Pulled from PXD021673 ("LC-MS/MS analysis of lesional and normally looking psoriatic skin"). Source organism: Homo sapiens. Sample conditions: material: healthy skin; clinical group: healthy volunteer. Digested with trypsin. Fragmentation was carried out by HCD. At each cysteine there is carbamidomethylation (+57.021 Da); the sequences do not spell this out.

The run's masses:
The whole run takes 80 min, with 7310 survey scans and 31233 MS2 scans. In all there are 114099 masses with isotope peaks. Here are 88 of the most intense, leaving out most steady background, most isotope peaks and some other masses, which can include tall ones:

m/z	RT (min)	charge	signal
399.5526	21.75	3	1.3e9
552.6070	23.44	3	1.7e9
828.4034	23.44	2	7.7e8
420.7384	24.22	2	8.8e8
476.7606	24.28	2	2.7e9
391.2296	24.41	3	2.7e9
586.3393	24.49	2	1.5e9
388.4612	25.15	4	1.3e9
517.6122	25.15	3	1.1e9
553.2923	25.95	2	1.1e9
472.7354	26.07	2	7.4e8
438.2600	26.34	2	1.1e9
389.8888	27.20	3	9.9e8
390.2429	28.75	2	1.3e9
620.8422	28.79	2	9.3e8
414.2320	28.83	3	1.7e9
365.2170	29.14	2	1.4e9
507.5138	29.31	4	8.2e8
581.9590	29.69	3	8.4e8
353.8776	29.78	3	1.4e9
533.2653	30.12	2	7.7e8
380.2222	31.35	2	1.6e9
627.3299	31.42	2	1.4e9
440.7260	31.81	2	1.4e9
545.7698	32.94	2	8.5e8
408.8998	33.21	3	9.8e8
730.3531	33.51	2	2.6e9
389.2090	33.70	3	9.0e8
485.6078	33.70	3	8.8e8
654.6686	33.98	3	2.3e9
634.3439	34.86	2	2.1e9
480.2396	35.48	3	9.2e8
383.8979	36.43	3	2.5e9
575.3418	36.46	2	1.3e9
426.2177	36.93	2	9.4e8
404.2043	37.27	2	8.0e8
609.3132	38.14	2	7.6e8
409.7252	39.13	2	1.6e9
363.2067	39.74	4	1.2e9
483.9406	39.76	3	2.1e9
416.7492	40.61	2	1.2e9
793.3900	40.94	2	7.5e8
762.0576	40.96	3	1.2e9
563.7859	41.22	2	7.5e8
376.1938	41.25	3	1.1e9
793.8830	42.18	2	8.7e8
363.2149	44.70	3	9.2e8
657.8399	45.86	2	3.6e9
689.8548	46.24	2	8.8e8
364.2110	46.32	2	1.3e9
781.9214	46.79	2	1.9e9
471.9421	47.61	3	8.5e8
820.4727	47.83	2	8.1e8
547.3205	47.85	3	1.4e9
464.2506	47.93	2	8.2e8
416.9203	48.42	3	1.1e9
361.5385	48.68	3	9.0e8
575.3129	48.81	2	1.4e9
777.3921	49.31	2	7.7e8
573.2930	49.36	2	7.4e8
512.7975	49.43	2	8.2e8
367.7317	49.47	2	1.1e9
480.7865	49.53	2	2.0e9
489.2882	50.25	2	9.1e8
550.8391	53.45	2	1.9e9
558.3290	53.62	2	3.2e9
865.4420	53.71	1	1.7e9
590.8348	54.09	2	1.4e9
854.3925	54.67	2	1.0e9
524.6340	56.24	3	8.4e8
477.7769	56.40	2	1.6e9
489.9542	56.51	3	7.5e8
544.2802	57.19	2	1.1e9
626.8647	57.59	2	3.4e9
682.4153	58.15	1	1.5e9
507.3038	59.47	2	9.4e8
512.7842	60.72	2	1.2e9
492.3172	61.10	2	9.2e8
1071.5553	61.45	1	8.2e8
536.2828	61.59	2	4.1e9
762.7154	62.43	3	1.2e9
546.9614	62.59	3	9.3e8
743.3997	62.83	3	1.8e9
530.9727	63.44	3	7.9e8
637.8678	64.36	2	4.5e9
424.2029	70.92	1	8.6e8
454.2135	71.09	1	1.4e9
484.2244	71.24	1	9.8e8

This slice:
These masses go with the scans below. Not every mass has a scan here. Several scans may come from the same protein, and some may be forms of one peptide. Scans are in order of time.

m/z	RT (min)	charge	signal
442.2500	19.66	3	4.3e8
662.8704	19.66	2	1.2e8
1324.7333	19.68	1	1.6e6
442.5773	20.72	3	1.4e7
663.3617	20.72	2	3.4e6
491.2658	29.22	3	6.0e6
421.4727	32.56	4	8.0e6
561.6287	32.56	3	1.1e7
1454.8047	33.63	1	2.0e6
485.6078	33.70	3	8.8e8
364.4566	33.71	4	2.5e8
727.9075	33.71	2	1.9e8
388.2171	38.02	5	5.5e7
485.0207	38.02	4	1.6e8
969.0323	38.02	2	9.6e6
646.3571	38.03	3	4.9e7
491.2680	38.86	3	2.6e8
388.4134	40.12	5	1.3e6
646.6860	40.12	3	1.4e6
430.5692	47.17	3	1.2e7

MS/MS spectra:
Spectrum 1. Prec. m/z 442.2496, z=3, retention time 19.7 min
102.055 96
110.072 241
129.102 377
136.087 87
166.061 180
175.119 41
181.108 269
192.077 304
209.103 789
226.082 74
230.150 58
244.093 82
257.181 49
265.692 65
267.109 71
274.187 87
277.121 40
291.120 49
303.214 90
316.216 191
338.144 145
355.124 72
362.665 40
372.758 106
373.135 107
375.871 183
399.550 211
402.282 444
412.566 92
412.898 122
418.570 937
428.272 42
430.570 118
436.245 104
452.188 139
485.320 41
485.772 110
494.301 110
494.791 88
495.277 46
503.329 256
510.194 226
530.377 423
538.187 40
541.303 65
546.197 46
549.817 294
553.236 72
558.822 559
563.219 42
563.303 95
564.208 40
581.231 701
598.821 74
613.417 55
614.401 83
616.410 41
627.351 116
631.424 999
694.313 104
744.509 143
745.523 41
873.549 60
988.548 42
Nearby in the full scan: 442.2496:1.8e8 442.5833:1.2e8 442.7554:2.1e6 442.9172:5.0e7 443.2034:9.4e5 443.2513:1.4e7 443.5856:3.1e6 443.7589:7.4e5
Assigned peaks: {"303.21": "y2+", "402.28": "y3+", "530.38": "y4+", "265.69": "y4++", "631.42": "y5+", "316.22": "y5++", "744.51": "y6+", "372.76": "y6++", "873.55": "y7+", "494.30": "y8++", "558.82": "y9++", "627.35": "y10++", "418.57": "y10+++", "209.10": "b2+", "338.14": "b3+", "452.19": "b4+", "581.23": "b5+", "291.12": "b5++", "694.31": "b6+", "129.10": "y1-H2O+", "257.18": "y4-NH3++", "613.42": "y5-H2O+", "614.40": "y5-NH3+", "428.27": "y7-H2O++", "549.82": "y9-H2O++", "563.22": "b5-H2O+", "564.21": "b5-NH3+", "181.11": "a2+", "553.24": "a5+", "436.25": "precursor-H2O+++", "226.08": "internal EN-H2O", "230.15": "internal TK", "244.09": "internal EN", "267.11": "internal HE", "355.12": "internal ENE-H2O", "373.14": "internal ENE", "485.32": "internal TKVR", "510.19": "internal HENE", "102.06": "Imm-E", "110.07": "Imm-H"}
Candidate peptides:
1. AHENEITKVRK: secure, 99%

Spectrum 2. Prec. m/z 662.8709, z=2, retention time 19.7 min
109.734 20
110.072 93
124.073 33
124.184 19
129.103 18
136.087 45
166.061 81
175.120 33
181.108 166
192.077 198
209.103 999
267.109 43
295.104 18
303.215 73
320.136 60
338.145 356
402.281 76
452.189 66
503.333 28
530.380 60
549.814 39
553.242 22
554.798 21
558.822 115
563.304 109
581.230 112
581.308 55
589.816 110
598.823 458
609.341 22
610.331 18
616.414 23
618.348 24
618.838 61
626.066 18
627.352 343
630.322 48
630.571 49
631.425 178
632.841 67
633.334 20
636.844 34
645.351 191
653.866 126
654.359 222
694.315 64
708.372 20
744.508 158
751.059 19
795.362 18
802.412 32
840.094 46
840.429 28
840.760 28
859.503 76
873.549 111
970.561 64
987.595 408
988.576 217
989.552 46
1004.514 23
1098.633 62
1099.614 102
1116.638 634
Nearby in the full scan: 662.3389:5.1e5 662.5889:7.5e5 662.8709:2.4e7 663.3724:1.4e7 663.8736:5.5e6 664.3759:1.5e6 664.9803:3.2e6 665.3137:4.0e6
The same neutral mass as scan 1, at another charge and at about the same time. Recurring here: scan 1's y2+, y3+, y4+, y5+, y6+, y7+, y9++ and y10++.
Assigned peaks: {"303.22": "y2+", "402.28": "y3+", "530.38": "y4+", "631.43": "y5+", "744.51": "y6+", "873.55": "y7+", "987.60": "y8+", "1116.64": "y9+", "558.82": "y9++", "627.35": "y10++", "209.10": "b2+", "338.15": "b3+", "452.19": "b4+", "581.23": "b5+", "694.32": "b6+", "795.36": "b7+", "589.82": "b10++", "129.10": "y1-H2O+", "970.56": "y8-NH3+", "1098.63": "y9-H2O+", "1099.61": "y9-NH3+", "549.81": "y9-H2O++", "618.35": "y10-H2O++", "618.84": "y10-NH3++", "320.14": "b3-H2O+", "1004.51": "b9-H2O+", "581.31": "b10-NH3++", "181.11": "a2+", "653.87": "precursor-H2O++", "654.36": "precursor-NH3++", "267.11": "internal HE", "110.07": "Imm-H"}
Candidate peptides:
1. AHENEITKVRK: secure, 99%

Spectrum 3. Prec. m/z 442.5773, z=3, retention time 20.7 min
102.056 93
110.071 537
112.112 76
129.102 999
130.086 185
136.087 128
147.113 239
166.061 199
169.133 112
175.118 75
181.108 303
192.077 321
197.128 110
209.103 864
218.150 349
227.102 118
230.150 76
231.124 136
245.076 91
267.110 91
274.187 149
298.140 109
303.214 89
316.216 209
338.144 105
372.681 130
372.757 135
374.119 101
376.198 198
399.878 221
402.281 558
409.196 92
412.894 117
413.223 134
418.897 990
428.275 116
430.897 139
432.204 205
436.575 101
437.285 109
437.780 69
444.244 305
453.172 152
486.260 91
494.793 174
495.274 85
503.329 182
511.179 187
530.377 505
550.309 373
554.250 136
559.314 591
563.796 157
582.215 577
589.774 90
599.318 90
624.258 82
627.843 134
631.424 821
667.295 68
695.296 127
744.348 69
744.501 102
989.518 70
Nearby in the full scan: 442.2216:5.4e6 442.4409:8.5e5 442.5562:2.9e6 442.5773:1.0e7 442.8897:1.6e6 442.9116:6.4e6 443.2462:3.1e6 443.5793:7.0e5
Compared with scan 2, this peptide measures about 0.98 Da heavier. Shared peaks include scan 2's b2+, b3+, y2+, y3+, y4+, y5+ and y6+. Shifted by that mass, divided by the ion's charge: scan 2's b4+ to 453.17, b5+ to 582.22, b6+ to 695.30, y9++ to 559.31, y10++ to 627.84.
Assigned peaks: {"147.11": "y1+", "303.21": "y2+", "402.28": "y3+", "530.38": "y4+", "631.42": "y5+", "316.22": "y5++", "744.50": "y6+", "372.76": "y6++", "494.79": "y8++", "559.31": "y9++", "627.84": "y10++", "418.90": "y10+++", "209.10": "b2+", "338.14": "b3+", "453.17": "b4+", "582.22": "b5+", "695.30": "b6+", "129.10": "y1-H2O+", "130.09": "y1-NH3+", "428.28": "y7-H2O++", "550.31": "y9-H2O++", "181.11": "a2+", "436.58": "precursor-H2O+++", "230.15": "internal TK", "245.08": "internal EN(deam)", "267.11": "internal HE", "374.12": "internal EN(deam)E", "511.18": "internal HEN(deam)E", "102.06": "Imm-E", "110.07": "Imm-H"}
Candidate peptides:
1. AHEN(deam)EITKVRK: secure, 99%

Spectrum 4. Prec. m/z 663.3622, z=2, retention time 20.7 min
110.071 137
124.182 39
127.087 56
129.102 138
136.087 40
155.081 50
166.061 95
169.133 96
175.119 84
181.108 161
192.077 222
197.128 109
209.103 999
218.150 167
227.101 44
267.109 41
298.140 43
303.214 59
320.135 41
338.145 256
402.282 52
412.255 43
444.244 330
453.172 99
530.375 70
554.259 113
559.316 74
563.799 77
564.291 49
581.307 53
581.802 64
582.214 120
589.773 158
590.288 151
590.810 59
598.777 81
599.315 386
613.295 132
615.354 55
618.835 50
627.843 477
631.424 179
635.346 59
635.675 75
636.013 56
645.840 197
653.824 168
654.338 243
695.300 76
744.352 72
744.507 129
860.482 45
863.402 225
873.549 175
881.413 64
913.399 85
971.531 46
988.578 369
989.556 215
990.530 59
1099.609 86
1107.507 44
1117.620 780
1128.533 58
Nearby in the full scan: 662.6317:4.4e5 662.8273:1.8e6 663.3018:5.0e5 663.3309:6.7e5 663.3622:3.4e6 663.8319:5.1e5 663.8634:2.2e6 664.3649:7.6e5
The same neutral mass as scan 3, at another charge and at about the same time. Recurring here: scan 3's b6+, y2+, y3+, y4+, y5+, y6+, y9++ and y10++.
Assigned peaks: {"303.21": "y2+", "402.28": "y3+", "530.38": "y4+", "631.42": "y5+", "744.51": "y6+", "873.55": "y7+", "988.58": "y8+", "1117.62": "y9+", "559.32": "y9++", "627.84": "y10++", "209.10": "b2+", "338.15": "b3+", "453.17": "b4+", "582.21": "b5+", "695.30": "b6+", "129.10": "y1-H2O+", "1099.61": "y9-H2O+", "618.84": "y10-H2O++", "320.14": "b3-H2O+", "581.31": "b10-H2O++", "181.11": "a2+", "267.11": "internal HE", "110.07": "Imm-H"}
Candidate peptides:
1. AHEN(deam)EITKVRK: secure, 99%

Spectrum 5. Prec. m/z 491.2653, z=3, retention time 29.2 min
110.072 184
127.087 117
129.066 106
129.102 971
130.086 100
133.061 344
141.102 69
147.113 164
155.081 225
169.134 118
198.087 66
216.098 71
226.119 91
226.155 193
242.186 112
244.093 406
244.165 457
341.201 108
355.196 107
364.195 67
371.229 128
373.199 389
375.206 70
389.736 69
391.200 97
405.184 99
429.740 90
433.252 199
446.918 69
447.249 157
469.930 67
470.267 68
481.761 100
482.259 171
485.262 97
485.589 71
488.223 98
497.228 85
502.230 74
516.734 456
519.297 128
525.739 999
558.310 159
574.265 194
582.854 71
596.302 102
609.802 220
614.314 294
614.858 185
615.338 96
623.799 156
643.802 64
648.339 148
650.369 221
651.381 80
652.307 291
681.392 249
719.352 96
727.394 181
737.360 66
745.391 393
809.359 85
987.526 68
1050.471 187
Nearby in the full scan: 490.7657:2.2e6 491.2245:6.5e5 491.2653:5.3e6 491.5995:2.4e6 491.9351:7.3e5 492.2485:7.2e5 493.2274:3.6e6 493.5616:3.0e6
Assigned peaks: {"147.11": "y1+", "244.17": "y2+", "391.20": "y3+", "519.30": "y4+", "648.34": "y5+", "745.39": "y6+", "373.20": "y6++", "429.74": "y7++", "987.53": "y8+", "558.31": "y9++", "614.86": "y10++", "244.09": "b2+", "614.31": "b5+", "727.39": "b6+", "129.10": "y1-H2O+", "130.09": "y1-NH3+", "226.16": "y2-H2O+", "681.39": "y6-CH4SO+", "341.20": "y6-CH4SO++", "364.20": "y6-H2O++", "582.85": "y10-CH4SO++", "596.30": "b5-H2O+", "355.20": "b6-H2O++", "216.10": "a2+", "469.93": "precursor-CH4SO+++", "485.26": "precursor-H2O+++", "485.59": "precursor-NH3+++", "371.23": "internal LKE", "502.23": "internal PEKM(ox)", "470.27": "precursor-CH4SO+++ isotope"}
Candidate peptides:
1. N(deam)QLKELPEKM(ox)PK: favoured, 75%
2. NQ(deam)LKELPEKM(ox)PK: outside chance, 25%
Too few site-determining ions to place the modification firmly.

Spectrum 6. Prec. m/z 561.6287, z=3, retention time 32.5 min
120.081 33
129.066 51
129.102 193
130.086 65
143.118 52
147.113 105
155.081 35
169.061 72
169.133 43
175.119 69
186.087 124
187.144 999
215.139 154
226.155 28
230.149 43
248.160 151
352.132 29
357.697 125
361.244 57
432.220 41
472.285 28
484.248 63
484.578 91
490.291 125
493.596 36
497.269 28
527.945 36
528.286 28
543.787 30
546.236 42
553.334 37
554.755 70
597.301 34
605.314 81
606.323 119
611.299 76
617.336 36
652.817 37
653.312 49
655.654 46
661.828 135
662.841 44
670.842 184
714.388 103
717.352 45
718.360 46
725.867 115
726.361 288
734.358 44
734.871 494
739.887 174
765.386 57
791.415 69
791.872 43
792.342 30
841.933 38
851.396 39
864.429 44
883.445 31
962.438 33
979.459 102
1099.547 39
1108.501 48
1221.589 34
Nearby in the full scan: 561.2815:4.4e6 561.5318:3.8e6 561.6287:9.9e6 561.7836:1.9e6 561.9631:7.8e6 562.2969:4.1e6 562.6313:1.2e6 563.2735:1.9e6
Assigned peaks: {"147.11": "y1+", "248.16": "y2+", "361.24": "y3+", "490.29": "y4+", "605.31": "y5+", "734.36": "y6+", "606.32": "y10++", "670.84": "y11++", "734.87": "y12++", "791.42": "y13++", "527.95": "y13+++", "215.14": "b2+", "597.30": "b10++", "661.83": "b11++", "718.36": "b12++", "129.10": "y1-H2O+", "130.09": "y1-NH3+", "230.15": "y2-H2O+", "725.87": "y12-H2O++", "726.36": "y12-NH3++", "652.82": "b11-H2O++", "653.31": "b11-NH3++", "187.14": "a2+", "841.93": "precursor++"}
Candidate peptides:
1. TLQELRAHEN(deam)EITK: secure, 99%

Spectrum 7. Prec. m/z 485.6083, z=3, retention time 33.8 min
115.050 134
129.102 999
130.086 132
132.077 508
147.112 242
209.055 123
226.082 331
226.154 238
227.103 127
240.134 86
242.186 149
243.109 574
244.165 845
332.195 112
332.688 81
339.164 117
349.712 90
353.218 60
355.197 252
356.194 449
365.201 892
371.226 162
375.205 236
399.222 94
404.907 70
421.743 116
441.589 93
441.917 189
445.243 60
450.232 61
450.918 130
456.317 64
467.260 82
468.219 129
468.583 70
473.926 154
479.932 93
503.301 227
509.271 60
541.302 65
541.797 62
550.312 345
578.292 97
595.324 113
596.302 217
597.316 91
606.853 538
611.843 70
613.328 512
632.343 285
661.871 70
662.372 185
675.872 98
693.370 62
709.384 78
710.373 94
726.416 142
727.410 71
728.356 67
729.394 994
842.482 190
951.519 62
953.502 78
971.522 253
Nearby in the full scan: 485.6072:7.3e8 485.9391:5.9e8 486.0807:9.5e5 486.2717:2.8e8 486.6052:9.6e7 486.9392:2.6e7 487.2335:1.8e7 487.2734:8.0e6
Assigned peaks: {"147.11": "y1+", "244.17": "y2+", "375.21": "y3+", "503.30": "y4+", "632.34": "y5+", "729.39": "y6+", "365.20": "y6++", "842.48": "y7+", "421.74": "y7++", "971.52": "y8+", "550.31": "y9++", "606.85": "y10++", "404.91": "y10+++", "243.11": "b2+", "356.19": "b3+", "613.33": "b5+", "726.42": "b6+", "129.10": "y1-H2O+", "130.09": "y1-NH3+", "226.15": "y2-H2O+", "953.50": "y8-H2O+", "541.30": "y9-H2O++", "541.80": "y9-NH3++", "661.87": "y11-H2O++", "662.37": "y11-NH3++", "226.08": "b2-NH3+", "339.16": "b3-NH3+", "467.26": "b4-NH3+", "595.32": "b5-H2O+", "596.30": "b5-NH3+", "709.38": "b6-NH3+", "355.20": "b6-NH3++", "597.32": "b10-H2O++", "479.93": "precursor-NH3+++", "227.10": "internal PE", "242.19": "internal LK", "353.22": "internal LKE-H2O", "371.23": "internal LKE"}
Candidate peptides:
1. NQLKELPEKMPK: secure, 99%

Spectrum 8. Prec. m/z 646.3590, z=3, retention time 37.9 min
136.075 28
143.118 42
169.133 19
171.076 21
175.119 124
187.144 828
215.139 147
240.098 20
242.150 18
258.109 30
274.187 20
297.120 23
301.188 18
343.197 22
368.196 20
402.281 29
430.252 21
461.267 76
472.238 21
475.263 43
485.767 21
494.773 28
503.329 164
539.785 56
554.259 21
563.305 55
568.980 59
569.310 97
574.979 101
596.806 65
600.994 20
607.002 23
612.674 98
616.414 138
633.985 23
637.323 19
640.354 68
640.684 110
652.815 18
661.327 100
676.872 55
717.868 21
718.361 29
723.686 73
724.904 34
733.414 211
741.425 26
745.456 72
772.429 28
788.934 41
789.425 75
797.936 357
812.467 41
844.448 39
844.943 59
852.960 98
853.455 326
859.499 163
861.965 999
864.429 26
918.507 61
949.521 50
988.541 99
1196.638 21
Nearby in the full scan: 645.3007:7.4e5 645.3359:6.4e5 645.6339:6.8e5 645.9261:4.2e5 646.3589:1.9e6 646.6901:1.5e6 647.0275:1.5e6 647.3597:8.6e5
Against scan 6, this peptide measures about 254.19 Da heavier. Shared peaks include scan 6's b2+. Shifted by that mass, divided by the ion's charge: that scan's y5+ to 859.50 (y7+ here), y6+ to 988.54 (y8+ here), y10++ to 733.41 (y12++ here), y11++ to 797.94 (y13++ here), y12++ to 861.97 (y14++ here).
Assigned peaks: {"175.12": "y1+", "274.19": "y2+", "402.28": "y3+", "503.33": "y4+", "616.41": "y5+", "745.46": "y6+", "859.50": "y7+", "430.25": "y7++", "988.54": "y8+", "494.77": "y8++", "563.31": "y9++", "1196.64": "y10+", "676.87": "y11++", "733.41": "y12++", "797.94": "y13++", "861.97": "y14++", "574.98": "y14+++", "918.51": "y15++", "612.67": "y15+++", "215.14": "b2+", "343.20": "b3+", "472.24": "b4+", "741.43": "b6+", "812.47": "b7+", "949.52": "b8+", "475.26": "b8++", "539.79": "b9++", "596.81": "b10++", "661.33": "b11++", "717.87": "b12++", "485.77": "y8-H2O++", "724.90": "y12-NH3++", "788.93": "y13-H2O++", "789.43": "y13-NH3++", "852.96": "y14-H2O++", "853.46": "y14-NH3++", "652.82": "b11-NH3++", "187.14": "a2+", "640.35": "precursor-H2O+++", "640.68": "precursor-NH3+++", "240.10": "internal QE-H2O", "242.15": "internal LQ", "258.11": "internal QE"}
Candidate peptides:
1. TLQELRAHENEITKVR: secure, 99%

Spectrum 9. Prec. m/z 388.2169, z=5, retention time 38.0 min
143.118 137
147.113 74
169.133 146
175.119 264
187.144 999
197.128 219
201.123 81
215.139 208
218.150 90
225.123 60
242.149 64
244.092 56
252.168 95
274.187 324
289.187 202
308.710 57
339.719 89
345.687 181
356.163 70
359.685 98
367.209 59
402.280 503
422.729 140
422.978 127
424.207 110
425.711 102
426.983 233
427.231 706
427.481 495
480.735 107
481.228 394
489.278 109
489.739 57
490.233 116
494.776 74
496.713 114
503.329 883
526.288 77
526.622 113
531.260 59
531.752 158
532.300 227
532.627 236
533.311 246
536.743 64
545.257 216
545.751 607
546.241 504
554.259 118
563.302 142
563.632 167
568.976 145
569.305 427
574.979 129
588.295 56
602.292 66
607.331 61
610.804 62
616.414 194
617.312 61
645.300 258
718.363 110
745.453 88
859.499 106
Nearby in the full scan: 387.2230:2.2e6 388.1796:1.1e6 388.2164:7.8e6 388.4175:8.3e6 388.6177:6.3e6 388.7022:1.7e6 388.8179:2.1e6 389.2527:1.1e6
Same neutral mass as scan 8, in a different charge state and at about the same time. Shared peaks include scan 8's y3+, y4+, y5+, y6+, y7+, y8++, y9++ and y14+++.
Assigned peaks: {"175.12": "y1+", "274.19": "y2+", "402.28": "y3+", "503.33": "y4+", "252.17": "y4++", "616.41": "y5+", "308.71": "y5++", "745.45": "y6+", "859.50": "y7+", "494.78": "y8++", "563.30": "y9++", "489.28": "y12+++", "574.98": "y14+++", "215.14": "b2+", "197.13": "b2-H2O+", "588.30": "b10-NH3++", "187.14": "a2+"}
Candidate peptides:
1. TLQELRAHENEITKVR: secure, 99%

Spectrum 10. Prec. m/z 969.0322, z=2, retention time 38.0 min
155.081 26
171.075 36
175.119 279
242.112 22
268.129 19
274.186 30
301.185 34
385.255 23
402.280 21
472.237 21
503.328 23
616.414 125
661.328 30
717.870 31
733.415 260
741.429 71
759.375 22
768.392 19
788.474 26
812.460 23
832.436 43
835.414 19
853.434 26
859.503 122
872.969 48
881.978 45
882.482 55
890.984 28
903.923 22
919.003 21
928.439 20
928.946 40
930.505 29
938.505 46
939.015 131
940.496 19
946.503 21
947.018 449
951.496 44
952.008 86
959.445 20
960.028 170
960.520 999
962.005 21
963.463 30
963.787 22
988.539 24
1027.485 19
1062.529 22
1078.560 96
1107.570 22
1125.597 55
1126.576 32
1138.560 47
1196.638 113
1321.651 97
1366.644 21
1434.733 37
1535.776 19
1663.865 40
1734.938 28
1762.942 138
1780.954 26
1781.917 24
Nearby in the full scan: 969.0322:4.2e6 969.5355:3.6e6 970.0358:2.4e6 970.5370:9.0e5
Same neutral mass as scan 9, in a different charge state and at about the same time. Shared peaks include scan 9's y1+, y2+, y3+, y4+, y5+ and y7+.
Assigned peaks: {"175.12": "y1+", "274.19": "y2+", "402.28": "y3+", "503.33": "y4+", "616.41": "y5+", "859.50": "y7+", "988.54": "y8+", "1125.60": "y9+", "1196.64": "y10+", "733.42": "y12++", "472.24": "b4+", "741.43": "b6+", "812.46": "b7+", "1078.56": "b9+", "1321.65": "b11+", "661.33": "b11++", "1434.73": "b12+", "717.87": "b12++", "1535.78": "b13+", "768.39": "b13++", "1663.87": "b14+", "832.44": "b14++", "1762.94": "b15+", "881.98": "b15++", "385.26": "y3-NH3+", "872.97": "b15-H2O++", "1734.94": "a15+", "960.03": "precursor-H2O++", "960.52": "precursor-NH3++", "882.48": "b15++ isotope"}
Candidate peptides:
1. TLQELRAHENEITKVR: secure, 99%

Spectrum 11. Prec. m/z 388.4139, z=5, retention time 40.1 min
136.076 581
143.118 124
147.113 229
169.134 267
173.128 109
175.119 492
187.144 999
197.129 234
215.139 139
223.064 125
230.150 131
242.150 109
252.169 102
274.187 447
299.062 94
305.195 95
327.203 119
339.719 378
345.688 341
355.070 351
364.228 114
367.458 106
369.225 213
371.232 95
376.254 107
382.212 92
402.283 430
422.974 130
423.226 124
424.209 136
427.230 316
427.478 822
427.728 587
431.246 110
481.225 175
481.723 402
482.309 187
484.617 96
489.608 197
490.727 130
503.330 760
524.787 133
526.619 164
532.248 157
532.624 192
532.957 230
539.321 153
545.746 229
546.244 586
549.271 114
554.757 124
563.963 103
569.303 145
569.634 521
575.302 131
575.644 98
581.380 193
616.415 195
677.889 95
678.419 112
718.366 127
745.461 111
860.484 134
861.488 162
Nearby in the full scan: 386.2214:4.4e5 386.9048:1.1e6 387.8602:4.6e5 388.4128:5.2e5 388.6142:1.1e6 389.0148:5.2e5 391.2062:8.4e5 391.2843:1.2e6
Against scan 8, this peptide measures about 0.98 Da heavier. The peaks in common include scan 8's b2+, y1+, y2+, y3+, y4+, y5+ and y6+. Moved by the same mass, divided by the ion's charge: that scan's b12++ to 718.37, y7+ to 860.48.
Assigned peaks: {"175.12": "y1+", "274.19": "y2+", "402.28": "y3+", "503.33": "y4+", "252.17": "y4++", "616.42": "y5+", "745.46": "y6+", "860.48": "y7+", "489.61": "y12+++", "532.62": "y13+++", "215.14": "b2+", "718.37": "b12++", "364.23": "y6-H2O++", "197.13": "b2-H2O+", "187.14": "a2+", "532.96": "y13+++ isotope"}
Candidate peptides:
1. TLQELRAHEN(deam)EITKVR: probable, 95%

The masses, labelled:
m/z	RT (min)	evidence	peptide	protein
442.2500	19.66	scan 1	AHENEITKVRK	DCN
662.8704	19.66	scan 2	AHENEITKVRK	DCN
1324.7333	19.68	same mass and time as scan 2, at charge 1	AHENEITKVRK	DCN
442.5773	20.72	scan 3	AHEN(deam)EITKVRK	DCN
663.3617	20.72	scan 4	AHEN(deam)EITKVRK	DCN
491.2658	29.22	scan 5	N(deam)QLKELPEKM(ox)PK (site uncertain)	DCN
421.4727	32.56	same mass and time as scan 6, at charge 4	TLQELRAHEN(deam)EITK	DCN
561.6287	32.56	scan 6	TLQELRAHEN(deam)EITK	DCN
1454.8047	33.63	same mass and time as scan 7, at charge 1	NQLKELPEKMPK	DCN
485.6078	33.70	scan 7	NQLKELPEKMPK	DCN
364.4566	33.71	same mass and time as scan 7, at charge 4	NQLKELPEKMPK	DCN
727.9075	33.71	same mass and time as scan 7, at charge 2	NQLKELPEKMPK	DCN
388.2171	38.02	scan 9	TLQELRAHENEITKVR	DCN
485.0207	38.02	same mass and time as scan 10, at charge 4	TLQELRAHENEITKVR	DCN
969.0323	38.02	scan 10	TLQELRAHENEITKVR	DCN
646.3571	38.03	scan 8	TLQELRAHENEITKVR	DCN
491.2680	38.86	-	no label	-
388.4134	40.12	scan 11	TLQELRAHEN(deam)EITKVR	DCN
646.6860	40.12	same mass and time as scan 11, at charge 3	TLQELRAHEN(deam)EITKVR	DCN
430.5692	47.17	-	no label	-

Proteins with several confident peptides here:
- Scans 1, 2, 3, 4, 5, 6, 7, 8, 9, 10 and 11: 4 peptides of Decorin (DCN, P07585). These scans cover residues 139-167 of its 359 residues.